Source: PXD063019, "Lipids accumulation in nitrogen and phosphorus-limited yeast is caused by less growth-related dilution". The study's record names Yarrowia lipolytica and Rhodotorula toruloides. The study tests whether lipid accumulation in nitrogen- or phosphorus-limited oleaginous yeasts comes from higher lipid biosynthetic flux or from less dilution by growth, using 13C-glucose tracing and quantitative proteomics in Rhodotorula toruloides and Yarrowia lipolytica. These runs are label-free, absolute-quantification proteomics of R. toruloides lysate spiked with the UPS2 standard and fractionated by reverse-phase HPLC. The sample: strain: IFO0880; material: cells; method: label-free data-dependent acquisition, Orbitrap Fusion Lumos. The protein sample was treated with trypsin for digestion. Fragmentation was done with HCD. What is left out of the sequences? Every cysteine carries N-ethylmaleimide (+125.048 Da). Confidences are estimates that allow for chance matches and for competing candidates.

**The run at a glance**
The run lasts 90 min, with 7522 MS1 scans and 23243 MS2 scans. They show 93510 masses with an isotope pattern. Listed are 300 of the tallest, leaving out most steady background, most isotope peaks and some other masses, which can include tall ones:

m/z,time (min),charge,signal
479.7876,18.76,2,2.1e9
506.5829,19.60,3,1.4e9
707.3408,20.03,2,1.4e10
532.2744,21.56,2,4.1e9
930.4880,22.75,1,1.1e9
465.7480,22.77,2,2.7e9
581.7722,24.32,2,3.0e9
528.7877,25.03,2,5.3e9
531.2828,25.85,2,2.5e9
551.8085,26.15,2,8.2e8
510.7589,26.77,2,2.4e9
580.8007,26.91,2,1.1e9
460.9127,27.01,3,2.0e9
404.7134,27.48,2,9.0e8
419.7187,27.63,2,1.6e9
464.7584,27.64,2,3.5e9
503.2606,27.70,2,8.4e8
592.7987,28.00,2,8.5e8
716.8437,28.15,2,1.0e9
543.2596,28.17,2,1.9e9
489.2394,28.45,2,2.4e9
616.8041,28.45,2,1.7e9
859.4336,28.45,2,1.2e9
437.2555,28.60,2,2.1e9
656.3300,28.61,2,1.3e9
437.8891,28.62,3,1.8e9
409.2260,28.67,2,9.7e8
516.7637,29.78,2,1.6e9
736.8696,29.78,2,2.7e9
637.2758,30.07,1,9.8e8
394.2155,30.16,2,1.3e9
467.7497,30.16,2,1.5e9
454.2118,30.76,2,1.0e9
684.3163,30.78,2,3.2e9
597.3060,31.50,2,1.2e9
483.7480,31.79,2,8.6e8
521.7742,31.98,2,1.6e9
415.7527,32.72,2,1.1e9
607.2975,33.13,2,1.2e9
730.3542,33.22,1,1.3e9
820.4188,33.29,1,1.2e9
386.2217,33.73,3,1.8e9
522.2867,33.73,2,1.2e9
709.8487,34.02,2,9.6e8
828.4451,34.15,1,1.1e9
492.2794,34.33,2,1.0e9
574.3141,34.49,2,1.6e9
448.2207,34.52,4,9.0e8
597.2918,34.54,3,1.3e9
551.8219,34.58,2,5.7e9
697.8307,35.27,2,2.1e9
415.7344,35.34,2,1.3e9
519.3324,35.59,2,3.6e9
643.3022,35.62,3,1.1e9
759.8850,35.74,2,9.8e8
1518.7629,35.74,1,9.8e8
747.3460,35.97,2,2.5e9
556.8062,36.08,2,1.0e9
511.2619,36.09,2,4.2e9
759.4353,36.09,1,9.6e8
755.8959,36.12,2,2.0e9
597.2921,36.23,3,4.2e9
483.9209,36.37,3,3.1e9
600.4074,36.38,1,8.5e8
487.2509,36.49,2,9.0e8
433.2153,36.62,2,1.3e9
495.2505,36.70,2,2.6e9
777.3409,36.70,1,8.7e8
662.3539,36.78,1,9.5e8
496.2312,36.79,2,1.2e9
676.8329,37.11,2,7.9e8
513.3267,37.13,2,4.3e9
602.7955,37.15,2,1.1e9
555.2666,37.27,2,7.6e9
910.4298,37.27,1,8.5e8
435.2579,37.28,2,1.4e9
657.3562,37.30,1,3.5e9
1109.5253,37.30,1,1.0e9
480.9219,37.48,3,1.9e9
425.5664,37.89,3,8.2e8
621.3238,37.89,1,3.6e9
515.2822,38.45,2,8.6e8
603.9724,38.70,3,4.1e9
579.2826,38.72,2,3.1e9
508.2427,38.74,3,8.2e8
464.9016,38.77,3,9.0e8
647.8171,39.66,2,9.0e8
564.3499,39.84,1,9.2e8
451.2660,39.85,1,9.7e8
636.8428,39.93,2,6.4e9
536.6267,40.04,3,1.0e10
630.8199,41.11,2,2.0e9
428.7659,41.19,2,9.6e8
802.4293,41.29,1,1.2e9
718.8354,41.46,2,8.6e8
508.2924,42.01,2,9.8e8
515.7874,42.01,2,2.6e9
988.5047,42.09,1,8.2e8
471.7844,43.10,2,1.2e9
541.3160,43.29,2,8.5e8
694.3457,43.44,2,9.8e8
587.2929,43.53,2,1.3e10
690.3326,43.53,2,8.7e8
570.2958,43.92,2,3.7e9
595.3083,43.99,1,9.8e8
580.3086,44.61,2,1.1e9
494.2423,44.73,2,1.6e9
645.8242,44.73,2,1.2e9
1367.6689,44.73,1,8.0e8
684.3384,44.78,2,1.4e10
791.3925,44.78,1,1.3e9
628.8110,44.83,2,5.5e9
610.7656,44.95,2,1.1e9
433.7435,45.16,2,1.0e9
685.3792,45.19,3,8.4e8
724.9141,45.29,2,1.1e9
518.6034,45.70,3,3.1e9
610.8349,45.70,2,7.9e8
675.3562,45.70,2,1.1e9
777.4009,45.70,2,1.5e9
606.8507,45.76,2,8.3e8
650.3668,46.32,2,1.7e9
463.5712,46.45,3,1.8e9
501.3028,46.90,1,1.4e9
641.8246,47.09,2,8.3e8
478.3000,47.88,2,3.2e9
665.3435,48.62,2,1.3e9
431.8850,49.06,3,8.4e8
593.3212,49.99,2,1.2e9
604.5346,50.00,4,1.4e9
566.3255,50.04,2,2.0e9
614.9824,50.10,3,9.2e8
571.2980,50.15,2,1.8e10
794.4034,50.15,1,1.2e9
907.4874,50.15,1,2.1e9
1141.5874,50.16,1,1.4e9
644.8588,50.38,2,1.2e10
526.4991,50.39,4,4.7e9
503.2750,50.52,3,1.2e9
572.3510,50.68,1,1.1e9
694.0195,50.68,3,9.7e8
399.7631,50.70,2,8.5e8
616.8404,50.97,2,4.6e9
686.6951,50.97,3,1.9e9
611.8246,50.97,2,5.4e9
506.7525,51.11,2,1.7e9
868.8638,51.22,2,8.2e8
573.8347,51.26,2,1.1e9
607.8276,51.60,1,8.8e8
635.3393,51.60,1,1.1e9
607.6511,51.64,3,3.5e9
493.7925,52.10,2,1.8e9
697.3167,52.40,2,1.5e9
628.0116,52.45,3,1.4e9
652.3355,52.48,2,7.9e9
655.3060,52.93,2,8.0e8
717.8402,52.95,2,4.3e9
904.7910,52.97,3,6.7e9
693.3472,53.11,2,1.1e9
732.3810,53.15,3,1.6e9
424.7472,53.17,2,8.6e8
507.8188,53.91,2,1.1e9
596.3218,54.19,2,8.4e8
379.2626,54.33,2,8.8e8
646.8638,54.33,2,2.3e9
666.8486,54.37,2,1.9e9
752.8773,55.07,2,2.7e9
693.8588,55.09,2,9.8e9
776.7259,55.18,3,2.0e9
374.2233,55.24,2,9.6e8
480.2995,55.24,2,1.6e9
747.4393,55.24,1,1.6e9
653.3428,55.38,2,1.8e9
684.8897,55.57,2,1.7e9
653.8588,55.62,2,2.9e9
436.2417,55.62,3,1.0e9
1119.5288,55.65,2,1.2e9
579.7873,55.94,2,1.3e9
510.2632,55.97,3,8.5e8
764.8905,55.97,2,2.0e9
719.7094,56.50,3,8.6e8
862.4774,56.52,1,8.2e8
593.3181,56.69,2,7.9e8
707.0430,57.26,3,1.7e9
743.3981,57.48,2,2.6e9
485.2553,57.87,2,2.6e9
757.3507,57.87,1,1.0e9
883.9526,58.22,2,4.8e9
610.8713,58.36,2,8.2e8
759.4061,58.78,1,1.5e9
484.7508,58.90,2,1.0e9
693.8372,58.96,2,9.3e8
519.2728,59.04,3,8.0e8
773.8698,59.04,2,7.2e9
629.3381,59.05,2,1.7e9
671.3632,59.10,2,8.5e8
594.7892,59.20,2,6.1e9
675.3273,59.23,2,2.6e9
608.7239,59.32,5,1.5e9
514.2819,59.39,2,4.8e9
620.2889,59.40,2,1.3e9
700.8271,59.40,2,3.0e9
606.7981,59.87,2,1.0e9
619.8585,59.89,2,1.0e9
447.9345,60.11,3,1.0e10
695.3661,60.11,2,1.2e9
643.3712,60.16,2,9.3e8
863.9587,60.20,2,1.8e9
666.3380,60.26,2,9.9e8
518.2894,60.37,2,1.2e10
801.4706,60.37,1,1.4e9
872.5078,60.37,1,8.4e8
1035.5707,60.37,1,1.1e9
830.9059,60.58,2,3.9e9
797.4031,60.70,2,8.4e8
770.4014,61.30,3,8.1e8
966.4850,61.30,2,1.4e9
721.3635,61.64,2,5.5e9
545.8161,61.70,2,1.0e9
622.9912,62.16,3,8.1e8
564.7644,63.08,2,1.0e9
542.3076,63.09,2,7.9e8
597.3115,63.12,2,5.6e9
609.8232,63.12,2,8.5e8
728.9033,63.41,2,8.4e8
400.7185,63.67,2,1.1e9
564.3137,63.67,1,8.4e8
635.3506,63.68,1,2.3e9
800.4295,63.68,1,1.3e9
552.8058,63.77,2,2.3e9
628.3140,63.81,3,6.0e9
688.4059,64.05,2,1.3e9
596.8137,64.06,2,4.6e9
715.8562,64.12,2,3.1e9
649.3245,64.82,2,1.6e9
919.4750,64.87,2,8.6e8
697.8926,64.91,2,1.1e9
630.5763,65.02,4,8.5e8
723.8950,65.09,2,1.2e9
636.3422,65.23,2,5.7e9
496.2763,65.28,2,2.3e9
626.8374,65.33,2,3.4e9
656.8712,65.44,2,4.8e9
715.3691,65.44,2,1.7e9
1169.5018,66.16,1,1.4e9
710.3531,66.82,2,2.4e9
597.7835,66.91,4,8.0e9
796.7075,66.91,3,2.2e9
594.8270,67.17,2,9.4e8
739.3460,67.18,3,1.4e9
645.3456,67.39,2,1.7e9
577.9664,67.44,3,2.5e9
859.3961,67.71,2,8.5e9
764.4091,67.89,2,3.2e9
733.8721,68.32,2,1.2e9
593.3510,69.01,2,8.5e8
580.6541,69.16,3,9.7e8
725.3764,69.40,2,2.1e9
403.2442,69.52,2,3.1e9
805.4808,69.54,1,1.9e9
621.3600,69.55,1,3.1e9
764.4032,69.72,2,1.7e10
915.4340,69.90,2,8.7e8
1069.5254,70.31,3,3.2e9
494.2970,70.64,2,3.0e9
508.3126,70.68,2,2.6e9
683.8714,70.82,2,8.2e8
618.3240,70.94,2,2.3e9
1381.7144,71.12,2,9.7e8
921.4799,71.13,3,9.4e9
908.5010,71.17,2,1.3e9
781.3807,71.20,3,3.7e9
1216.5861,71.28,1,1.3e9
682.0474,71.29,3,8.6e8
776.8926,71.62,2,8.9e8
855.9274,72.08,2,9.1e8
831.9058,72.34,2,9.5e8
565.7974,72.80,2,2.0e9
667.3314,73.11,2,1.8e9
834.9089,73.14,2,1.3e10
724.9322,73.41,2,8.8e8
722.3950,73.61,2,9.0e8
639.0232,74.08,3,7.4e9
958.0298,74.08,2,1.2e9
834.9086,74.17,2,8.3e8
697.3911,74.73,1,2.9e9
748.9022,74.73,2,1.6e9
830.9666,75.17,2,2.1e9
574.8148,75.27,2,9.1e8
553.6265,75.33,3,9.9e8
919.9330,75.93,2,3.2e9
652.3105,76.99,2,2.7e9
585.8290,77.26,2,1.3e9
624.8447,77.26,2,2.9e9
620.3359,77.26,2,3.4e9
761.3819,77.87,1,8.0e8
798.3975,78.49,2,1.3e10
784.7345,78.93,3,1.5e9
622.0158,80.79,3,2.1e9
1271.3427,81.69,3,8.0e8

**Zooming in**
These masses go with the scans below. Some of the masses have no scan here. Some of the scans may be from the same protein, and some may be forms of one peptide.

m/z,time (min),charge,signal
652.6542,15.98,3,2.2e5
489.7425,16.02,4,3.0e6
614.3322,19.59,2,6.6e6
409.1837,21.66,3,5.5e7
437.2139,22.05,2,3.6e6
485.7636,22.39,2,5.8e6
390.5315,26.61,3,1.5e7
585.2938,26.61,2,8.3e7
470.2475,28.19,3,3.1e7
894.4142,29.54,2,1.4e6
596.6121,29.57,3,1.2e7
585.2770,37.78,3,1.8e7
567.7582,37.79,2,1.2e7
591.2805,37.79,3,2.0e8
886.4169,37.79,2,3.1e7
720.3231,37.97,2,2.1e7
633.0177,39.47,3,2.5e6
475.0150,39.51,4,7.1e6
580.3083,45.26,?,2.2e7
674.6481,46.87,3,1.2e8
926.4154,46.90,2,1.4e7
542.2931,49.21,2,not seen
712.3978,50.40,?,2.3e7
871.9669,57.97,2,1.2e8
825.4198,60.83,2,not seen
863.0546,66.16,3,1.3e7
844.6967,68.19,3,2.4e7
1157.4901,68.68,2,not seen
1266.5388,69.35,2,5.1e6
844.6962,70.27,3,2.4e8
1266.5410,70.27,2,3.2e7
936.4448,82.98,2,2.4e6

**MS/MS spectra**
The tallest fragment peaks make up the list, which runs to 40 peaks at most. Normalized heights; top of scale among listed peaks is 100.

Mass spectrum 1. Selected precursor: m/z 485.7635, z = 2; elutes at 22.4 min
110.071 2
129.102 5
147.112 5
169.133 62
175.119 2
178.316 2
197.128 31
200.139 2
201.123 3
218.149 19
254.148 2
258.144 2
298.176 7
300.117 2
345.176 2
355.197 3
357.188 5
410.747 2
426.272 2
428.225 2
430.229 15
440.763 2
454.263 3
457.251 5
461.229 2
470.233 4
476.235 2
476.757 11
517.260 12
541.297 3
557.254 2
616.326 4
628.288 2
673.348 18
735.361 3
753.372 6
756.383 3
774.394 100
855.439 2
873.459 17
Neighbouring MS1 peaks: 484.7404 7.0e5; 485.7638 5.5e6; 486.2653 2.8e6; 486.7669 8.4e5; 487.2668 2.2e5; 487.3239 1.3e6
Assignment: PVTGVSPDAK - 0.99
Ions assigned: {"y1 +K": 147.112, "y2 +A": 218.149, "y4 +PD": 430.229, "y5 +S": 517.260, "y6 +V": 616.326, "y7 +G": 673.348, "y8 +T": 774.394, "y9 +V": 873.459, "b2 +PV": 197.128, "b3 +T": 298.176, "b4 +G": 355.197, "b5 +V": 454.263, "b6 +S": 541.297, "b8 +PD": 753.372, "y1-H2O": 129.102, "y2-H2O": 200.139, "y2-NH3": 201.123, "y8-H2O": 756.383, "b8-H2O": 735.361, "a2": 169.133, "a5": 426.272, "precursor-H2O(2+)": 476.757, "int. VTG": 258.144, "int. SPD": 300.117, "int. TGVS": 345.176}

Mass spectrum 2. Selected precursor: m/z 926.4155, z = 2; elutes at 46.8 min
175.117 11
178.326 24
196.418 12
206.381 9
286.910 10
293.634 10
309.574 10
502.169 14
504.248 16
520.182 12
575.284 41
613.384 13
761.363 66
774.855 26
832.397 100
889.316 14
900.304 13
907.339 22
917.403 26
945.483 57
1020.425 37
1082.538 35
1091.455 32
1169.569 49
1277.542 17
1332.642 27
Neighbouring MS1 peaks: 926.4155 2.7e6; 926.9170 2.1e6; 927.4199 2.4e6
Assignment: STDSEYSHLAWANTNR - 0.99
Ions assigned: {"y1 +R": 175.117, "y4 +NTN": 504.248, "y5 +A": 575.284, "y6 +W": 761.363, "y7 +A": 832.397, "y8 +L": 945.483, "y9 +H": 1082.538, "y10 +S": 1169.569, "y11 +Y": 1332.642, "y13(2+) +SE": 774.855, "b5": 520.182, "b8 +YSH": 907.339, "b9 +L": 1020.425, "b10 +A": 1091.455, "b11 +W": 1277.542, "b5-H2O": 502.169, "b8-H2O": 889.316, "precursor-H2O(2+)": 917.403}

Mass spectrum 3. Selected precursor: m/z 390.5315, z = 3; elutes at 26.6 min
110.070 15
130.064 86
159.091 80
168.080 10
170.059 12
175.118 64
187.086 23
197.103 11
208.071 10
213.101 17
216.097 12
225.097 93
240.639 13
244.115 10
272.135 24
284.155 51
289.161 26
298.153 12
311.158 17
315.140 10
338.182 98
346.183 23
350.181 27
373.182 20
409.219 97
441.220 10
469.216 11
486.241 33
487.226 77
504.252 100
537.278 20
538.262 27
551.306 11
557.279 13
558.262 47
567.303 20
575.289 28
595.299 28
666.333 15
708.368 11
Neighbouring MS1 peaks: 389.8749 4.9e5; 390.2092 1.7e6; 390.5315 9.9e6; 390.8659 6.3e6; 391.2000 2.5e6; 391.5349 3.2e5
Compared with scan 2, the neutral mass is about 682.24 Da lighter. The peaks in common include scan 2's y1, y4 and y5. Moved by the same mass: scan 2's b8 to 225.097 (b2 here), b9 to 338.182 (b3 here), b10 to 409.219 (b4 here), b11 to 595.299 (b5 here).
Assignment: SHLAWANTNR - 0.99
Ions assigned: {"y1 +R": 175.118, "y2 +N": 289.161, "y4 +NT": 504.252, "y5 +A": 575.289, "b2 +SH": 225.097, "b3 +L": 338.182, "b4 +A": 409.219, "b5 +W": 595.299, "b5(2+)": 298.153, "b6 +A": 666.333, "b8(2+) +NT": 441.220, "y2-NH3": 272.135, "y3-NH3": 373.182, "y4-H2O": 486.241, "y4-NH3": 487.226, "y4-NH3(2+)": 244.115, "y5-H2O": 557.279, "y5-NH3": 558.262, "a2": 197.103, "a5": 567.303, "int. NT": 216.097, "imm H": 110.070, "imm W": 159.091}

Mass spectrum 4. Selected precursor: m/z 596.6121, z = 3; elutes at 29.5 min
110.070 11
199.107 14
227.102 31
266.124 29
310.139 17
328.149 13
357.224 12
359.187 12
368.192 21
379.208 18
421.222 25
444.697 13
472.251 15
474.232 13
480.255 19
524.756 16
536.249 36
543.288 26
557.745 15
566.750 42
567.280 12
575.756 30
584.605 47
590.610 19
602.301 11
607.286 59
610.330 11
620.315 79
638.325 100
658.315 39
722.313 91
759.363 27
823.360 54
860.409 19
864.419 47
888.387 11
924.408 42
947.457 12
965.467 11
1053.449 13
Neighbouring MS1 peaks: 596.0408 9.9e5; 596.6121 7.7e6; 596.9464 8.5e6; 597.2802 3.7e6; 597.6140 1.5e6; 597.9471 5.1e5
Assignment: GAHLTSAPETTDADVM[Oxidation]R - 0.99
Ions assigned: {"y3 +VM[Oxidation]R": 421.222, "y4 +D": 536.249, "y5 +A": 607.286, "y6 +D": 722.313, "y7 +T": 823.360, "y8 +T": 924.408, "y9 +E": 1053.449, "y10(2+) +P": 575.756, "b3 +GAH": 266.124, "b4 +L": 379.208, "b5 +T": 480.255, "b7 +SA": 638.325, "b8(2+) +P": 368.192, "b9 +E": 864.419, "b10 +T": 965.467, "y3-CH4SO": 357.224, "y4-CH4SO": 472.251, "y5-CH4SO": 543.288, "y6-CH4SO": 658.315, "y7-CH4SO": 759.363, "y8-CH4SO": 860.409, "y10-H2O(2+)": 566.750, "b7-H2O": 620.315, "b8-H2O(2+)": 359.187, "b10-H2O": 947.457, "b10-H2O(2+)": 474.232, "b11-H2O(2+)": 524.756, "a7": 610.330, "precursor-H2O(3+)": 590.610, "int. PE-CO": 199.107, "int. PE": 227.102, "int. PET-H2O": 310.139, "int. PET": 328.149, "imm H": 110.070}

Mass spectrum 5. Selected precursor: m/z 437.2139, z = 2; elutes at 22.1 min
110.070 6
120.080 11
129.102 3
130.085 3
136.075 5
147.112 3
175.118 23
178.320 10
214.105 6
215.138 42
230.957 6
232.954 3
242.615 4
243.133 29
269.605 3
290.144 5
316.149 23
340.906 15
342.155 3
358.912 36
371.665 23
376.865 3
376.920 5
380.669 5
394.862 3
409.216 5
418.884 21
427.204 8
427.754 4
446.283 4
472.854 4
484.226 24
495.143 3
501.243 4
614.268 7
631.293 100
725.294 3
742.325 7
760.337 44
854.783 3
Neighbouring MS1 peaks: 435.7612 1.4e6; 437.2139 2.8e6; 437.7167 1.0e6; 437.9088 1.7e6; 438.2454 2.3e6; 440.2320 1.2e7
Assignment: IEFGHDR - 0.99
Ions assigned: {"y1 +R": 175.118, "y2 +D": 290.144, "y3 +H": 427.204, "y4 +G": 484.226, "y4(2+)": 242.615, "y5 +F": 631.293, "y5(2+)": 316.149, "y6 +E": 760.337, "y6(2+)": 380.669, "b2 +IE": 243.133, "y5-NH3": 614.268, "y6-H2O": 742.325, "y6-H2O(2+)": 371.665, "a2": 215.138, "int. FGH": 342.155, "imm H": 110.070, "imm F": 120.080}

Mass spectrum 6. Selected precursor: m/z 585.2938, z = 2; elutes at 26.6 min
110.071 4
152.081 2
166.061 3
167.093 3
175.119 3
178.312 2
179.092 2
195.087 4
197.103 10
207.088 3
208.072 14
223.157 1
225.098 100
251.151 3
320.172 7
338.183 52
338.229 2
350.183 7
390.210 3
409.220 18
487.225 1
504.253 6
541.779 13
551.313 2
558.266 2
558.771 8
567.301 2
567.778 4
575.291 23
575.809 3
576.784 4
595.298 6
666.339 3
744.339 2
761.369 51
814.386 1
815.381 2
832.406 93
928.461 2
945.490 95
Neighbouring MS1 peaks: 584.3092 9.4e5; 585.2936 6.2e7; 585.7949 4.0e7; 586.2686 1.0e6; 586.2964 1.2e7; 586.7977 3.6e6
Same neutral mass as scan 3, at another charge and at about the same time. The peaks in common include that scan's b2, b3, b4, b5, b6, y1, y4 and y5.
Assignment: SHLAWANTNR - 0.99
Ions assigned: {"y1 +R": 175.119, "y3 +TN": 390.210, "y4 +N": 504.253, "y5 +A": 575.291, "y6 +W": 761.369, "y7 +A": 832.406, "y8 +L": 945.490, "y9(2+) +H": 541.779, "b2 +SH": 225.098, "b3 +L": 338.183, "b4 +A": 409.220, "b5 +W": 595.298, "b6 +A": 666.339, "y4-NH3": 487.225, "y5-NH3": 558.266, "y6-NH3": 744.339, "y7-NH3": 815.381, "y8-NH3": 928.461, "b2-H2O": 207.088, "b3-H2O": 320.172, "a2": 197.103, "a5": 567.301, "precursor-NH3(2+)": 576.784, "int. HL-CO": 223.157, "int. HL": 251.151, "imm H": 110.071}

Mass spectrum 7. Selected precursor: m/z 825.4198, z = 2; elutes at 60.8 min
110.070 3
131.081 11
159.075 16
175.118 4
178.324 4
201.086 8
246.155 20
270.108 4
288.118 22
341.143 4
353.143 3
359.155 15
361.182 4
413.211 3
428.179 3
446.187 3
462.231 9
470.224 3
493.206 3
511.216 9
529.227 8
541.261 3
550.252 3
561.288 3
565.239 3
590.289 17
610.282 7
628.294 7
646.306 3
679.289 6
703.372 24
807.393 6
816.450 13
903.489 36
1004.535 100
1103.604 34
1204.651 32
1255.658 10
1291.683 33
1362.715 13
Assignment: SAEASTVTSLLQTDAR - 0.99
Ions assigned: {"y1 +R": 175.118, "y2 +A": 246.155, "y3 +D": 361.182, "y4 +T": 462.231, "y5 +Q": 590.289, "y6 +L": 703.372, "y7 +L": 816.450, "y8 +S": 903.489, "y9 +T": 1004.535, "y10 +V": 1103.604, "y11 +T": 1204.651, "y12 +S": 1291.683, "y13 +A": 1362.715, "b2 +SA": 159.075, "b3 +E": 288.118, "b4 +A": 359.155, "b5 +S": 446.187, "b7 +TV": 646.306, "b3-H2O": 270.108, "b4-H2O": 341.143, "b5-H2O": 428.179, "b6-H2O": 529.227, "b7-H2O": 628.294, "a2": 131.081, "int. AE": 201.086}

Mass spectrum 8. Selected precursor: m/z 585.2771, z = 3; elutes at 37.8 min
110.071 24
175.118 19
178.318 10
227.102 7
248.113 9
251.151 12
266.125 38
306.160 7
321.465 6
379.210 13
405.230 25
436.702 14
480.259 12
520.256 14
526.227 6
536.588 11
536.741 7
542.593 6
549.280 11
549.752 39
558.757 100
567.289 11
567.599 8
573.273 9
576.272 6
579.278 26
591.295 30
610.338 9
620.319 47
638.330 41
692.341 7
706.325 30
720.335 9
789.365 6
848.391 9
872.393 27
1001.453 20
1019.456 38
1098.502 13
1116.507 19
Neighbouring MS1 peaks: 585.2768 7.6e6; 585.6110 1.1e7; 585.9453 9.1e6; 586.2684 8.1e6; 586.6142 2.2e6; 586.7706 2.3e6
Relative to scan 4, this peptide measures about 34.01 Da lighter. The peaks in common include scan 4's b3, b4, b5 and b7. Shifted by that mass, divided by the ion's charge: scan 4's y7 to 789.365, y9 to 1019.456, y10(2+) to 558.757.
Assignment: GAHLTSAPETT[Dehydrated]DADVMR - 0.70 or GAHLTSAPET[Dehydrated]TDADVMR - 0.15
The doubt is over which residue is modified.
Ions assigned, assuming the first: {"y1 +R": 175.118, "y2 +M": 306.160, "y3 +V": 405.230, "y4 +D": 520.256, "y5 +A": 591.295, "y6 +D": 706.325, "y7 +T[Dehydrated]": 789.365, "y9 +ET": 1019.456, "y10 +P": 1116.507, "y10(2+)": 558.757, "y15(3+)": 542.593, "b3 +GAH": 266.125, "b4 +L": 379.210, "b5 +T": 480.259, "b6 +S": 567.289, "b7 +A": 638.330, "y5-H2O": 573.273, "y8-H2O": 872.393, "y8-H2O(2+)": 436.702, "y9-H2O": 1001.453, "y10-H2O": 1098.502, "y10-H2O(2+)": 549.752, "b3-H2O": 248.113, "b6-H2O": 549.280, "b7-H2O": 620.319, "a7": 610.338, "precursor-H2O(3+)": 579.278, "int. PE": 227.102, "int. HL": 251.151, "imm H": 110.071}

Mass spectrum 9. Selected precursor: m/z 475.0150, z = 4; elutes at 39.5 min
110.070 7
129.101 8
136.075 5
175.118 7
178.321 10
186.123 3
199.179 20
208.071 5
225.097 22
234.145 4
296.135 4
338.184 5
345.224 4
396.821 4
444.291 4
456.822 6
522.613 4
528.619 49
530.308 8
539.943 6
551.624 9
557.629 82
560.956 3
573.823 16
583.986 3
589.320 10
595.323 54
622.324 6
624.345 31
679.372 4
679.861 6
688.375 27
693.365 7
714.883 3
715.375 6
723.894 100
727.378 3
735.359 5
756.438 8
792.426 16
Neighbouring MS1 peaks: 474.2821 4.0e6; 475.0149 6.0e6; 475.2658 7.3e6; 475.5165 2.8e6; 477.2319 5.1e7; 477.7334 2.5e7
Assignment: LLSHAQTSFRPSQVVAR - 0.99
Ions assigned: {"y1 +R": 175.118, "y3 +VA": 345.224, "y4 +V": 444.291, "y7 +PSQ": 756.438, "y9(2+) +FR": 530.308, "y10(2+) +S": 573.823, "y11(2+) +T": 624.345, "y12(2+) +Q": 688.375, "y13(2+) +A": 723.894, "y14(2+) +H": 792.426, "y14(3+)": 528.619, "y15(3+) +S": 557.629, "y16(3+) +L": 595.323, "b13(2+)": 727.378, "y12-H2O(2+)": 679.372, "y12-NH3(2+)": 679.861, "y13-H2O(2+)": 714.883, "y13-NH3(2+)": 715.375, "a2": 199.179, "int. SH": 225.097, "int. SHA": 296.135, "int. LSH": 338.184, "imm H": 110.070}

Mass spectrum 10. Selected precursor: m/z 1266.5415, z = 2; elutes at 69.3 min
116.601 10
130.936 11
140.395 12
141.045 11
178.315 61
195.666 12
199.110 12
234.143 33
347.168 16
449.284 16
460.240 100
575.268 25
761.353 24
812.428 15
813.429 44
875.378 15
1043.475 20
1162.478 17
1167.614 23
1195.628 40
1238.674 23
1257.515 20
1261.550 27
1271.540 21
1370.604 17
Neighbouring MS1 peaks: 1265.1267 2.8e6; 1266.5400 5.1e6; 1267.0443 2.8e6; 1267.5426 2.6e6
Assignment: AFQFTDEHGEVCPANWDPESK - 0.90
Ions assigned: {"y2 +SK": 234.143, "y4 +PE": 460.240, "y5 +D": 575.268, "y6 +W": 761.353, "y7 +N": 875.378, "y9 +PA": 1043.475, "y10 +C": 1271.540, "y11 +V": 1370.604, "b3 +AFQ": 347.168, "b10": 1162.478, "b11 +V": 1261.550, "precursor-H2O(2+)": 1257.515}

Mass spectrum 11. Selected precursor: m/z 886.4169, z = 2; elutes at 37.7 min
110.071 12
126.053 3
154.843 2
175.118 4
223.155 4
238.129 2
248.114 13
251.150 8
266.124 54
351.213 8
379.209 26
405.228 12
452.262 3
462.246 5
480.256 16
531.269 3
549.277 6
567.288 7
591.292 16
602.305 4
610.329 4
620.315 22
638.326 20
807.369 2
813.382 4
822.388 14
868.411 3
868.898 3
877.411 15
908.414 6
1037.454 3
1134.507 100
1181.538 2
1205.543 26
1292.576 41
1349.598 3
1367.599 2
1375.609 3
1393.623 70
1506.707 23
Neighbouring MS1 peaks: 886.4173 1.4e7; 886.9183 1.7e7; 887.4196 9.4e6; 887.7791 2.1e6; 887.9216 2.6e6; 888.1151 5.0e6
Relative to scan 4, the neutral mass is about 16.00 Da lighter. Recurring here: that scan's b3, b4, b5 and b7. Shifted by that mass: that scan's y3 to 405.228, y5 to 591.292, y7 to 807.369, y8 to 908.414, y9 to 1037.454.
Assignment: GAHLTSAPETTDADVMR - 0.99
Ions assigned: {"y1 +R": 175.118, "y3 +VM": 405.228, "y5 +AD": 591.292, "y7 +TD": 807.369, "y8 +T": 908.414, "y9 +E": 1037.454, "y10 +P": 1134.507, "y11 +A": 1205.543, "y12 +S": 1292.576, "y13 +T": 1393.623, "y14 +L": 1506.707, "y15(2+) +H": 822.388, "b3 +GAH": 266.124, "b4 +L": 379.209, "b5 +T": 480.256, "b6 +S": 567.288, "b7 +A": 638.326, "b12": 1181.538, "b14 +AD": 1367.599, "y13-H2O": 1375.609, "y15-H2O(2+)": 813.382, "b3-H2O": 248.114, "b5-H2O": 462.246, "b6-H2O": 549.277, "b7-H2O": 620.315, "b14-H2O": 1349.598, "a3": 238.129, "a4": 351.213, "a5": 452.262, "a7": 610.329, "precursor-H2O(2+)": 877.411, "int. HL-CO": 223.155, "int. HL": 251.150, "imm H": 110.071}

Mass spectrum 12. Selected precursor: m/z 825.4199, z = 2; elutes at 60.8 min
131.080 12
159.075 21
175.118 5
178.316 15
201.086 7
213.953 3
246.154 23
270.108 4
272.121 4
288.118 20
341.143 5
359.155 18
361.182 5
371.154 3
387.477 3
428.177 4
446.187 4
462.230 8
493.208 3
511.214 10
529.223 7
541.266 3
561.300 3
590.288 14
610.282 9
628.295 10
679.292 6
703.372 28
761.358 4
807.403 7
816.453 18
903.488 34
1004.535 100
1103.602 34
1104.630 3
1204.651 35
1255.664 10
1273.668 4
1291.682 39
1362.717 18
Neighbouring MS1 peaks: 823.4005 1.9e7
The same precursor as scan 7 and at about the same time. The peaks in common include scan 7's y6, y7, y8, y9, y10, y11, y12 and y13.
Assignment: SAEASTVTSLLQTDAR - 0.99
Ions assigned: {"y1 +R": 175.118, "y2 +A": 246.154, "y3 +D": 361.182, "y4 +T": 462.230, "y5 +Q": 590.288, "y6 +L": 703.372, "y7 +L": 816.453, "y8 +S": 903.488, "y9 +T": 1004.535, "y10 +V": 1103.602, "y11 +T": 1204.651, "y12 +S": 1291.682, "y13 +A": 1362.717, "b2 +SA": 159.075, "b3 +E": 288.118, "b4 +A": 359.155, "b5 +S": 446.187, "y12-H2O": 1273.668, "b3-H2O": 270.108, "b4-H2O": 341.143, "b5-H2O": 428.177, "b6-H2O": 529.223, "b7-H2O": 628.295, "a2": 131.080, "int. AE": 201.086, "int. AEA": 272.121}

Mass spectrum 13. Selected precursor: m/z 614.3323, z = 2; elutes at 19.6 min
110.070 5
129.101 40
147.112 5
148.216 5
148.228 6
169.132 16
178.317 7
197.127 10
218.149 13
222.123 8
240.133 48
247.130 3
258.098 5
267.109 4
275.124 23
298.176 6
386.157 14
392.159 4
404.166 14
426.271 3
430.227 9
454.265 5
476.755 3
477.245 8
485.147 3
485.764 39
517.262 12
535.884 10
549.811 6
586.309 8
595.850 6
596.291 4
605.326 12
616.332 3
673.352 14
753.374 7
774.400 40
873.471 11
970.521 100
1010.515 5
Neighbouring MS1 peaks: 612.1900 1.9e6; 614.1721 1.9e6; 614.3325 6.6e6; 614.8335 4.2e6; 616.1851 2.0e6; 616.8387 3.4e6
Compared with scan 1, the neutral mass is about 257.14 Da heavier. The peaks in common include scan 1's y1, y2, y4, y5, y6, y7, y8 and y9. Moved by the same mass: scan 1's b2 to 454.265 (b4 here), b8 to 1010.515 (b10 here).
Assignment: EKPVTGVSPDAK - 0.99
Ions assigned: {"y1 +K": 147.112, "y2 +A": 218.149, "y4 +PD": 430.227, "y5 +S": 517.262, "y6 +V": 616.332, "y7 +G": 673.352, "y8 +T": 774.400, "y9 +V": 873.471, "y10 +P": 970.521, "y10(2+)": 485.764, "y11(2+) +K": 549.811, "b4": 454.265, "b10": 1010.515, "y1-H2O": 129.101, "y10-H2O(2+)": 476.755, "y10-NH3(2+)": 477.245, "b2-H2O": 240.133, "a4": 426.271, "precursor-H2O(2+)": 605.326, "int. PV-CO": 169.132, "int. PV": 197.127, "int. PVT": 298.176}

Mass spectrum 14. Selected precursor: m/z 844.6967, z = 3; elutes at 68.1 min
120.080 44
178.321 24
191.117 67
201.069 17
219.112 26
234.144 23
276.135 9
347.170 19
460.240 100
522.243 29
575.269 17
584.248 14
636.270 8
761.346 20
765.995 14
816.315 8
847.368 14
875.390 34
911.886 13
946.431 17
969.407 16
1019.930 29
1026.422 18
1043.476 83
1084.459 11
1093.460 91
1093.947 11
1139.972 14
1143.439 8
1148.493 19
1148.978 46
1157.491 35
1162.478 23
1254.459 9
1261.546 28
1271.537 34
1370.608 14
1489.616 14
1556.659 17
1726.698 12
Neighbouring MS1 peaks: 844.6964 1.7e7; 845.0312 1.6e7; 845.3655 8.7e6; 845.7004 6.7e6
The same neutral mass as scan 10, in a different charge state. Shared peaks include that scan's y2, y4, y5, y6, y7, y9, y10 and y11.
Assignment: AFQFTDEHGEVCPANWDPESK - 0.99
Ions assigned: {"y2 +SK": 234.144, "y4 +PE": 460.240, "y5 +D": 575.269, "y6 +W": 761.346, "y7 +N": 875.390, "y8 +A": 946.431, "y9 +P": 1043.476, "y9(2+)": 522.243, "y10 +C": 1271.537, "y10(2+)": 636.270, "y11 +V": 1370.608, "y13 +GE": 1556.659, "y14(2+) +H": 847.368, "y15(2+) +E": 911.886, "y16(2+) +D": 969.407, "y17(2+) +T": 1019.930, "y18(2+) +F": 1093.460, "y19(2+) +Q": 1157.491, "b2 +AF": 219.112, "b3 +Q": 347.170, "b10": 1162.478, "b11 +V": 1261.546, "b12 +C": 1489.616, "y18-H2O(2+)": 1084.459, "y19-H2O(2+)": 1148.493, "y19-NH3(2+)": 1148.978, "a2": 191.117, "int. FQ": 276.135, "int. PANWD": 584.248, "imm F": 120.080}

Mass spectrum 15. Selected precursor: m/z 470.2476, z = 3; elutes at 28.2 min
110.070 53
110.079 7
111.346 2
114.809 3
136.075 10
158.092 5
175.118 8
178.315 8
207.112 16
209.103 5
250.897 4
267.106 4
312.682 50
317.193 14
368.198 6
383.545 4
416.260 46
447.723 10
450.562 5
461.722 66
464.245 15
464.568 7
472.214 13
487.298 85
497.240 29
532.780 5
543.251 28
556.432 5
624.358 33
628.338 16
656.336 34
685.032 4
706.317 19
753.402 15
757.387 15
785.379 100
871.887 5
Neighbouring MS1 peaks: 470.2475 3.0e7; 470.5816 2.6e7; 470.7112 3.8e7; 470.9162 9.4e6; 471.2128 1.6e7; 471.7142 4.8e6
Assignment: RGEEALEHAVAAR - 0.99
Ions assigned: {"y1 +R": 175.118, "y3 +AA": 317.193, "y4 +V": 416.260, "y5 +A": 487.298, "y6 +H": 624.358, "y6(2+)": 312.682, "y7 +E": 753.402, "b4": 472.214, "b5 +A": 543.251, "b6 +L": 656.336, "b7 +E": 785.379, "b8(2+) +H": 461.722, "b9(2+) +A": 497.240, "y1-NH3": 158.092, "y7-H2O(2+)": 368.198, "a6": 628.338, "a7": 757.387, "precursor-H2O(3+)": 464.245, "precursor-NH3(3+)": 464.568, "int. HA": 209.103, "int. EH": 267.106, "imm H": 110.070}

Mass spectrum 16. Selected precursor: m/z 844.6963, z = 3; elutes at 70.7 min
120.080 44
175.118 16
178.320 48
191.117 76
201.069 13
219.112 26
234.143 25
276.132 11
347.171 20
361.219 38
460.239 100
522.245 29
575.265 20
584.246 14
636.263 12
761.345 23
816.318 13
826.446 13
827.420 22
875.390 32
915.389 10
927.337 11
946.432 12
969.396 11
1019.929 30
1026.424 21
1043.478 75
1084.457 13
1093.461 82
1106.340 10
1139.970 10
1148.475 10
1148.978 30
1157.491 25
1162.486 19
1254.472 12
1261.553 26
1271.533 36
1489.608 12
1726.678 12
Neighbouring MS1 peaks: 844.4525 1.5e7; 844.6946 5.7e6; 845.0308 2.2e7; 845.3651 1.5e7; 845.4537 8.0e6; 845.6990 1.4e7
Same precursor as scan 14, but 3 min later. Shared peaks include that scan's y9, y9(2+), y10, y10(2+), y16(2+), y17(2+), y18(2+) and y19(2+).
Assignment: AFQFTDEHGEVCPANWDPESK - 0.99
Ions assigned: {"y2 +SK": 234.143, "y4 +PE": 460.239, "y5 +D": 575.265, "y6 +W": 761.345, "y7 +N": 875.390, "y8 +A": 946.432, "y9 +P": 1043.478, "y9(2+)": 522.245, "y10 +C": 1271.533, "y10(2+)": 636.263, "y16(2+)": 969.396, "y17(2+) +T": 1019.929, "y18(2+) +F": 1093.461, "y19(2+) +Q": 1157.491, "b2 +AF": 219.112, "b3 +Q": 347.171, "b10": 1162.486, "b11 +V": 1261.553, "b12 +C": 1489.608, "y18-H2O(2+)": 1084.457, "y19-H2O(2+)": 1148.475, "y19-NH3(2+)": 1148.978, "a2": 191.117, "int. FQ": 276.132, "int. PANWD": 584.246, "imm F": 120.080}

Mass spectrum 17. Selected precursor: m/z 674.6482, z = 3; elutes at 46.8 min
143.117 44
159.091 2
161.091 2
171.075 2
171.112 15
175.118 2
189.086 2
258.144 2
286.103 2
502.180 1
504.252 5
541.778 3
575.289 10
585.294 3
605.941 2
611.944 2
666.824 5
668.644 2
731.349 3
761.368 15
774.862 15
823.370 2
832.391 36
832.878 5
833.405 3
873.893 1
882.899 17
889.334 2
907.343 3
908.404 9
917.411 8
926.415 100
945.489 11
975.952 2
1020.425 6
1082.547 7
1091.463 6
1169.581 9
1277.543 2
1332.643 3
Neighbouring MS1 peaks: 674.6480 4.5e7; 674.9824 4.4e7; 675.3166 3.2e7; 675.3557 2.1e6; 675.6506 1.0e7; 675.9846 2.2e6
Relative to scan 2, the neutral mass is about 170.11 Da heavier. Recurring here: scan 2's y4, y5, y6, y8, y9, y10, y11 and y13(2+).
Assignment: AVSTDSEYSHLAWANTNR - 0.99
Ions assigned: {"y1 +R": 175.118, "y4 +NTN": 504.252, "y5 +A": 575.289, "y6 +W": 761.368, "y8 +LA": 945.489, "y9 +H": 1082.547, "y9(2+)": 541.778, "y10 +S": 1169.581, "y10(2+)": 585.294, "y11 +Y": 1332.643, "y11(2+)": 666.824, "y12(2+) +E": 731.349, "y13(2+) +S": 774.862, "y15(2+) +TD": 882.899, "y16(2+) +S": 926.415, "y17(2+) +V": 975.952, "b2 +AV": 171.112, "b3 +S": 258.144, "y14-H2O(2+)": 823.370, "y15-H2O(2+)": 873.893, "y16-H2O(2+)": 917.411, "a2": 143.117, "precursor-H2O(3+)": 668.644, "int. ST-CO": 161.091, "int. ST-H2O": 171.075, "int. ST": 189.086, "imm W": 159.091}

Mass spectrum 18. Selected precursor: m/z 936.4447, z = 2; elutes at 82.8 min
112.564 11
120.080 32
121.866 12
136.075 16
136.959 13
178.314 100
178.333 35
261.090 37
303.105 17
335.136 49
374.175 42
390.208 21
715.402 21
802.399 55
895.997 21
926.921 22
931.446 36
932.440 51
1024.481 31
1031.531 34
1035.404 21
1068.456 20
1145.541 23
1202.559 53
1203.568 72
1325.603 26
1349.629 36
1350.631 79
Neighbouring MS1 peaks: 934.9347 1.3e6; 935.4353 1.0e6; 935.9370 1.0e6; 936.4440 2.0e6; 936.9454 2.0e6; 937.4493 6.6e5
Assignment: EMLFFGDVEPDSISQR picked at isotope +2 - 0.99
Ions assigned: {"y3 +SQR": 390.208, "y7": 802.399, "y8 +E": 931.446, "y10 +DV": 1145.541, "y11 +G": 1202.559, "y12 +F": 1349.629, "b2 +EM": 261.090, "b3 +L": 374.175, "b9": 1068.456, "precursor-NH3(2+)": 926.921, "imm F": 120.080, "y11 iso1": 1203.568, "y12 iso1": 1350.631}

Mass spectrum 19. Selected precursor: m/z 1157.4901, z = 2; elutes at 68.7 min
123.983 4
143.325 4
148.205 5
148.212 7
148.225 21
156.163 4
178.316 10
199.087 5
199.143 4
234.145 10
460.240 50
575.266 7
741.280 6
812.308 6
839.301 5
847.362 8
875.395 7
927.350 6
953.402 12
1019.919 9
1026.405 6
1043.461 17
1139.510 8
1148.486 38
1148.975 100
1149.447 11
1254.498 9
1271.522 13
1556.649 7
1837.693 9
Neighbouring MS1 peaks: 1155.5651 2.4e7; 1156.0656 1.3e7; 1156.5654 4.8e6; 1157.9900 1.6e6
Compared with scan 16, this peptide measures about 218.10 Da lighter. Shared peaks include scan 16's y2, y4, y5, y7 and y17(2+). Moved by the same mass: that scan's b11 to 1043.461 (b9 here), b12 to 1271.522 (b10 here).
Assignment: QFTDEHGEVCPANWDPESK - 0.99
Ions assigned: {"y2 +SK": 234.145, "y4 +PE": 460.240, "y5 +D": 575.266, "y7 +NW": 875.395, "y13": 1556.649, "y14(2+) +H": 847.362, "y17(2+) +TDE": 1019.919, "b9": 1043.461, "b10 +C": 1271.522, "y10-NH3": 1254.498, "b6-NH3": 741.280, "b8-NH3": 927.350, "b9-NH3": 1026.405, "b15-NH3": 1837.693, "precursor-H2O(2+)": 1148.486, "precursor-NH3(2+)": 1148.975}

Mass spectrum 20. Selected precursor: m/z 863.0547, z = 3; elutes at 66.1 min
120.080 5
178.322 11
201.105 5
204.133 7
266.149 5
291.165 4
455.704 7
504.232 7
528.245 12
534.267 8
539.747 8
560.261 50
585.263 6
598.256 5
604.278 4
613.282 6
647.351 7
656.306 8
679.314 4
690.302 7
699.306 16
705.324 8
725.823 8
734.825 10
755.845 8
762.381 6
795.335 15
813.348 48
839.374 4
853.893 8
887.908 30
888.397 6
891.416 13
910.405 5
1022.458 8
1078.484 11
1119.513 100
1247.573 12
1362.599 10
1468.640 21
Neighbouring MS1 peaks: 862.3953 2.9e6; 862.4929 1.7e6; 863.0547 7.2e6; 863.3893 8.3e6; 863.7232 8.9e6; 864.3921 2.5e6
Assignment: ASGSSHASQPPAFDGAPMEDLSGWGK - 0.99
Ions assigned: {"y2 +GK": 204.133, "y5 +SGW": 534.267, "y6 +L": 647.351, "y7 +D": 762.381, "y8 +E": 891.416, "y9 +M": 1022.458, "y10 +P": 1119.513, "y10(2+)": 560.261, "y12 +GA": 1247.573, "y13 +D": 1362.599, "y16(2+) +PAF": 839.374, "y17(2+) +P": 887.908, "b7": 598.256, "b9 +SQ": 813.348, "b10 +P": 910.405, "b10(2+)": 455.704, "b11(2+) +P": 504.232, "b12 +A": 1078.484, "b12(2+)": 539.747, "b13(2+) +F": 613.282, "b15(2+) +DG": 699.306, "b16 +A": 1468.640, "b16(2+)": 734.825, "b9-H2O": 795.335, "b13-H2O(2+)": 604.278, "b15-H2O(2+)": 690.302, "b16-H2O(2+)": 725.823, "int. PPA": 266.149, "int. PPAFD": 528.245, "int. PPAFDG": 585.263, "imm F": 120.080}

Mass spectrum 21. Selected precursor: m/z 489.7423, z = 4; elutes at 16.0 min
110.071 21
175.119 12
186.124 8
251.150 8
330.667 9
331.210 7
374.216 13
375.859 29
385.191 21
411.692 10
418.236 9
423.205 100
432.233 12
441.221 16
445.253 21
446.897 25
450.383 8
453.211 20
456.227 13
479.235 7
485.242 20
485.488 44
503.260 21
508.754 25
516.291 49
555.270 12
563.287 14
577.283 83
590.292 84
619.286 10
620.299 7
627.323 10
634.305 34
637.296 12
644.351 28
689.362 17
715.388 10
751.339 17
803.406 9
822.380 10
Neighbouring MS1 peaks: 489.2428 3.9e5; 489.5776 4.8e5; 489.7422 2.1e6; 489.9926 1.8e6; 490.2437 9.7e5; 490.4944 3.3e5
Assignment: TRMDRPSATHNVSEAQR - 0.98
Ions assigned: {"y1 +R": 175.119, "y3 +AQ": 374.216, "y4 +E": 503.260, "y5 +S": 590.292, "y6 +V": 689.362, "y7 +N": 803.406, "b5(2+)": 330.667, "b9(2+)": 508.754, "b10(2+) +H": 577.283, "b10(3+)": 385.191, "b11(2+) +N": 634.305, "b11(3+)": 423.205, "b12(3+) +V": 456.227, "b13(3+) +S": 485.242, "precursor-NH3(4+)": 485.488, "imm H": 110.071}

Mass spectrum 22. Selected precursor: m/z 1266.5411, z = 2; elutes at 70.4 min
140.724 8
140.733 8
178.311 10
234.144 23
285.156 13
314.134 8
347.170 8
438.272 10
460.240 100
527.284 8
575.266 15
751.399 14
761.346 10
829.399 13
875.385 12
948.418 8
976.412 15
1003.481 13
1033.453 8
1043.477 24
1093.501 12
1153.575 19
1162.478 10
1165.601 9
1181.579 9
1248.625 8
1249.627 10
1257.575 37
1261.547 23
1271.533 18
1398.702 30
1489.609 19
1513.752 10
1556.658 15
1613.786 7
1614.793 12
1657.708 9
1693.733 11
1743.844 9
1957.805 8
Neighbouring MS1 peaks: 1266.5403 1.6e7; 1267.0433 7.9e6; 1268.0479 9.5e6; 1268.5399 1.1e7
Same neutral mass as scan 16, at another charge and at about the same time. The peaks in common include that scan's b12, y2, y4, y5, y6, y7, y9 and y10.
Assignment: AFQFTDEHGEVCPANWDPESK - 0.99
Ions assigned: {"y2 +SK": 234.144, "y4 +PE": 460.240, "y5 +D": 575.266, "y6 +W": 761.346, "y7 +N": 875.385, "y9 +PA": 1043.477, "y10 +C": 1271.533, "y13 +GEV": 1556.658, "y14 +H": 1693.733, "b3 +AFQ": 347.170, "b8": 976.412, "b10 +GE": 1162.478, "b11 +V": 1261.547, "b12 +C": 1489.609, "b14 +PA": 1657.708, "b16 +NW": 1957.805, "a8": 948.418, "int. PES": 314.134}

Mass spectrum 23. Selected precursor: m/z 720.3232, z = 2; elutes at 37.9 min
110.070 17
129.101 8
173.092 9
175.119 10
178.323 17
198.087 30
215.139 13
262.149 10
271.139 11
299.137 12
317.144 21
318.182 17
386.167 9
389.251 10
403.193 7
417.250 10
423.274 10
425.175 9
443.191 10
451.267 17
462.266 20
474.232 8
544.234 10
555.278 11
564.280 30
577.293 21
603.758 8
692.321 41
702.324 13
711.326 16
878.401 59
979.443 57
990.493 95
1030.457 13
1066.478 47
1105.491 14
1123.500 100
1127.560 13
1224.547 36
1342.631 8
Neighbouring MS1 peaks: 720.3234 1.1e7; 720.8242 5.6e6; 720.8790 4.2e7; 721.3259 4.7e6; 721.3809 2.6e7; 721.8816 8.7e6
Assignment: GSATGSTWDDSISR - 0.99
Ions assigned: {"y1 +R": 175.119, "y2 +S": 262.149, "y4 +SI": 462.266, "y5 +D": 577.293, "y6 +D": 692.321, "y7 +W": 878.401, "y8 +T": 979.443, "y9 +S": 1066.478, "y10 +G": 1123.500, "y11 +T": 1224.547, "b4": 317.144, "y10-H2O": 1105.491, "b3-H2O": 198.087, "b4-H2O": 299.137, "b6-H2O": 443.191, "b7-H2O": 544.234, "int. AT": 173.092}

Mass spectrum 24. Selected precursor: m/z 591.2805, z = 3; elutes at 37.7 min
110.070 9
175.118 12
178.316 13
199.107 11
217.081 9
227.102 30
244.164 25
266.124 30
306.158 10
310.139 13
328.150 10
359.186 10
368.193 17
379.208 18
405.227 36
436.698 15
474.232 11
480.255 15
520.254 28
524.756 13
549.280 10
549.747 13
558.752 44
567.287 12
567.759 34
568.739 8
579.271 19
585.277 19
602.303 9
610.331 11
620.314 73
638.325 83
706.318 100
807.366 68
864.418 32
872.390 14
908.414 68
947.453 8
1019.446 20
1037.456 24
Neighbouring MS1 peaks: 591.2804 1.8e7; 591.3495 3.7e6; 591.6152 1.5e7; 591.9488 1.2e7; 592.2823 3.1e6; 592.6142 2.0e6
The same neutral mass as scan 11, at another charge and at about the same time. Recurring here: that scan's b5, b6, b7, y1, y3, y7, y8 and y9.
Assignment: GAHLTSAPETTDADVMR - 0.99
Ions assigned: {"y1 +R": 175.118, "y2 +M": 306.158, "y3 +V": 405.227, "y4 +D": 520.254, "y6 +DA": 706.318, "y7 +T": 807.366, "y8 +T": 908.414, "y9 +E": 1037.456, "y10(2+) +P": 567.759, "b3 +GAH": 266.124, "b4 +L": 379.208, "b5 +T": 480.255, "b6 +S": 567.287, "b7 +A": 638.325, "b8(2+) +P": 368.193, "b9 +E": 864.418, "y9-H2O": 1019.446, "y10-H2O(2+)": 558.752, "b6-H2O": 549.280, "b7-H2O": 620.314, "b8-H2O(2+)": 359.186, "b10-H2O": 947.453, "b10-H2O(2+)": 474.232, "b11-H2O(2+)": 524.756, "a7": 610.331, "precursor-H2O(3+)": 585.277, "int. PE-CO": 199.107, "int. TD": 217.081, "int. PE": 227.102, "int. PET-H2O": 310.139, "int. PET": 328.150, "imm H": 110.070}

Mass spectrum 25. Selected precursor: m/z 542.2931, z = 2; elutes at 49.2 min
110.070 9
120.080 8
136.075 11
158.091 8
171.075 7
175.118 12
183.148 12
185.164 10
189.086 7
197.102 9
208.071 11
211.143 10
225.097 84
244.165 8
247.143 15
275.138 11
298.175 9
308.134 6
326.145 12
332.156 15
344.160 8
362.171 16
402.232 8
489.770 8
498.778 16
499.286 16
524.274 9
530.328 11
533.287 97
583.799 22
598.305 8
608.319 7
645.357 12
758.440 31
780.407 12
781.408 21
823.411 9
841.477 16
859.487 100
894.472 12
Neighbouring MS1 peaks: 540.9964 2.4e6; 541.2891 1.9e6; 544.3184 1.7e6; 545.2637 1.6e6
Assignment: SHTLDELLR - 0.99
Ions assigned: {"y1 +R": 175.118, "y4 +ELL": 530.328, "y5 +D": 645.357, "y6 +L": 758.440, "y7 +T": 859.487, "y8(2+) +H": 498.778, "b2 +SH": 225.097, "b3 +T": 326.145, "y1-NH3": 158.091, "y7-H2O": 841.477, "y8-H2O(2+)": 489.770, "b3-H2O": 308.134, "a2": 197.102, "precursor-H2O(2+)": 533.287, "imm H": 110.070}

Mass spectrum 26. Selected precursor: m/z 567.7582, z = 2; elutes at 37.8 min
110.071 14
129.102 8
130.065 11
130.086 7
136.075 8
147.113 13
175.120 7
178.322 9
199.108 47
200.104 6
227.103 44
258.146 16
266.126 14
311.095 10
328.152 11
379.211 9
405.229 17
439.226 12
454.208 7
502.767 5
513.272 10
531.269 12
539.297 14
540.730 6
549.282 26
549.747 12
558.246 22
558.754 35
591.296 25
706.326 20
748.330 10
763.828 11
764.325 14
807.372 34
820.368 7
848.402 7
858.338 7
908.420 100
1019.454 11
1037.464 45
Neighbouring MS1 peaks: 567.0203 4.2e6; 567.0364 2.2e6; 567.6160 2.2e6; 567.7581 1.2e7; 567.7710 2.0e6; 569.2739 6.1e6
Relative to scan 11, the neutral mass is about 637.32 Da lighter. The two peak together, so the shorter may have broken off the longer in the ion source. Recurring here: scan 11's y1, y3, y5, y7, y8 and y9.
Assignment: PETTDADVMR - 0.99
Ions assigned: {"y1 +R": 175.120, "y3 +VM": 405.229, "y5 +AD": 591.296, "y6 +D": 706.326, "y7 +T": 807.372, "y8 +T": 908.420, "y9 +E": 1037.464, "b2 +PE": 227.103, "b3 +T": 328.152, "y9-H2O": 1019.454, "a2": 199.108, "precursor-H2O(2+)": 558.754}

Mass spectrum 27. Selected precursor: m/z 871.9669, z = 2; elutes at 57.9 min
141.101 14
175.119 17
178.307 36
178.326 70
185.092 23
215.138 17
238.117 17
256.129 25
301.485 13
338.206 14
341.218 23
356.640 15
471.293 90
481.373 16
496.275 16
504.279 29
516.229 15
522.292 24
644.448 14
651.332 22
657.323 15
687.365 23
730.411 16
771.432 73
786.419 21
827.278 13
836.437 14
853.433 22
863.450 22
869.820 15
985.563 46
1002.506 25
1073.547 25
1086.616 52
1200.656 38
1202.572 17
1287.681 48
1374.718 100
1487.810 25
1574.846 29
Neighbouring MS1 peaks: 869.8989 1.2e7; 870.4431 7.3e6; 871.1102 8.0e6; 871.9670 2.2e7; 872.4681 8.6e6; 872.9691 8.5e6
Assignment: APSISSNTLTPAVVTER - 0.99
Ions assigned: {"y1 +R": 175.119, "y4 +VTE": 504.279, "y7 +PAV": 771.432, "y9 +LT": 985.563, "y10 +T": 1086.616, "y11 +N": 1200.656, "y12 +S": 1287.681, "y13 +S": 1374.718, "y14 +I": 1487.810, "y15 +S": 1574.846, "y16(2+) +P": 836.437, "b3 +APS": 256.129, "b7": 657.323, "b3-H2O": 238.117, "b9-H2O": 853.433, "a2": 141.101, "precursor-NH3(2+)": 863.450, "int. PS": 185.092, "int. TL": 215.138}

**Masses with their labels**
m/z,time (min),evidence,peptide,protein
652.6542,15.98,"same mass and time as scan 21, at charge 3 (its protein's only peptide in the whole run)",TRMDRPSATHNVSEAQR,Mug135-like C-terminal domain-containing protein (A0A2T0A0W1) (rests on one peptide)
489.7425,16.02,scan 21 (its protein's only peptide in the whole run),TRMDRPSATHNVSEAQR,Mug135-like C-terminal domain-containing protein (A0A2T0A0W1) (rests on one peptide)
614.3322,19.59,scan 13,EKPVTGVSPDAK,thioredoxin-dependent peroxiredoxin (A0A0K3CAW1)
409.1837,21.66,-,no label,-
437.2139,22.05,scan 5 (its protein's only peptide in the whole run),IEFGHDR,Uncharacterized protein (A0A0K3CH97) (rests on one peptide)
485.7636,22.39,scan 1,PVTGVSPDAK,thioredoxin-dependent peroxiredoxin (A0A0K3CAW1)
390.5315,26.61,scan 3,SHLAWANTNR,thioredoxin-dependent peroxiredoxin (A0A0K3CAW1)
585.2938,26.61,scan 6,SHLAWANTNR,thioredoxin-dependent peroxiredoxin (A0A0K3CAW1)
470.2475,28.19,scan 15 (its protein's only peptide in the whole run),RGEEALEHAVAAR,histone acetyltransferase (A0A2T0ADI4) (rests on one peptide)
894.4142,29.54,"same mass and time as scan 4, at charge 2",GAHLTSAPETTDADVM[Oxidation]R,VWFA domain-containing protein (A0A0K3C6D2)
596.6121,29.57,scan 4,GAHLTSAPETTDADVM[Oxidation]R,VWFA domain-containing protein (A0A0K3C6D2)
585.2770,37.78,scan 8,GAHLTSAPETT[Dehydrated]DADVMR (site uncertain),VWFA domain-containing protein (A0A0K3C6D2)
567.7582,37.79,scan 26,PETTDADVMR,VWFA domain-containing protein (A0A0K3C6D2)
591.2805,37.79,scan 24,GAHLTSAPETTDADVMR,VWFA domain-containing protein (A0A0K3C6D2)
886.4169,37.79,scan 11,GAHLTSAPETTDADVMR,VWFA domain-containing protein (A0A0K3C6D2)
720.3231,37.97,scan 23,GSATGSTWDDSISR,Sterol 3-beta-glucosyltransferase (A0A0K3CCL0)
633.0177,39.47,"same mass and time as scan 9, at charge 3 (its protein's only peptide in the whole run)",LLSHAQTSFRPSQVVAR,"BY PROTMAP: gi|472581658|gb|EMS19381.1| RAM signaling pathway, SOG2 [Rhodosporidium toruloides NP11] gi|647398379|emb|CDR42238.1| RHTO0S06e11342g1_1 [Rhodosporidium toruloides] (A0A0K3CBS9) (rests on one peptide)"
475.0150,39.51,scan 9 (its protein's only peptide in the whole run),LLSHAQTSFRPSQVVAR,"BY PROTMAP: gi|472581658|gb|EMS19381.1| RAM signaling pathway, SOG2 [Rhodosporidium toruloides NP11] gi|647398379|emb|CDR42238.1| RHTO0S06e11342g1_1 [Rhodosporidium toruloides] (A0A0K3CBS9) (rests on one peptide)"
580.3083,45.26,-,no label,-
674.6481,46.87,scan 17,AVSTDSEYSHLAWANTNR,thioredoxin-dependent peroxiredoxin (A0A0K3CAW1)
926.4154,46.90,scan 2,STDSEYSHLAWANTNR,thioredoxin-dependent peroxiredoxin (A0A0K3CAW1)
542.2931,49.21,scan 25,SHTLDELLR,Conserved oligomeric Golgi complex subunit 1 (A0A0K3CHF3)
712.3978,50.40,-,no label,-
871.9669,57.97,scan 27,APSISSNTLTPAVVTER,Conserved oligomeric Golgi complex subunit 1 (A0A0K3CHF3)
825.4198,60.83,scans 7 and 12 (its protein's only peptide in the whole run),SAEASTVTSLLQTDAR,RHTO0S02e01508g1_1 (A0A061AFS0) (rests on one peptide)
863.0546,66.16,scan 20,ASGSSHASQPPAFDGAPMEDLSGWGK,Sterol 3-beta-glucosyltransferase (A0A0K3CCL0)
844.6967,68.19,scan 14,AFQFTDEHGEVCPANWDPESK,thioredoxin-dependent peroxiredoxin (A0A0K3CAW1)
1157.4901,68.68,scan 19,QFTDEHGEVCPANWDPESK,thioredoxin-dependent peroxiredoxin (A0A0K3CAW1)
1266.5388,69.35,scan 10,AFQFTDEHGEVCPANWDPESK,thioredoxin-dependent peroxiredoxin (A0A0K3CAW1)
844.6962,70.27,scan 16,AFQFTDEHGEVCPANWDPESK,thioredoxin-dependent peroxiredoxin (A0A0K3CAW1)
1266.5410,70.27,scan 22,AFQFTDEHGEVCPANWDPESK,thioredoxin-dependent peroxiredoxin (A0A0K3CAW1)
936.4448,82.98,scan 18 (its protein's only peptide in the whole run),EMLFFGDVEPDSISQR picked at isotope +2,cAMP phosphodiesterases class-II-domain containing protein (A0A2T0ACA9) (rests on one peptide)

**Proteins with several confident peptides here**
- Scans 1, 2, 3, 6, 10, 13, 14, 16, 17, 19 and 22: 7 peptides of thioredoxin-dependent peroxiredoxin (FGENESH: predicted gene_2.715, A0A0K3CAW1). These scans cover residues 71-88, 159-179 and 209-220 of its 225 residues.
- Scans 4, 8, 11, 24 and 26: 2 peptides of VWFA domain-containing protein (FGENESH: predicted gene_1.63, A0A0K3C6D2). These scans cover residues 295-311 of its 401 residues.
- Scans 20 and 23: 2 peptides of Sterol 3-beta-glucosyltransferase (FGENESH: predicted gene_5.64, A0A0K3CCL0). These scans cover residues 197-222 and 1803-1816 of its 1866 residues.
- Scans 25 and 27: 2 peptides of Conserved oligomeric Golgi complex subunit 1 (FGENESH: predicted gene_7.288, A0A0K3CHF3). These scans cover residues 369-394 of its 1020 residues.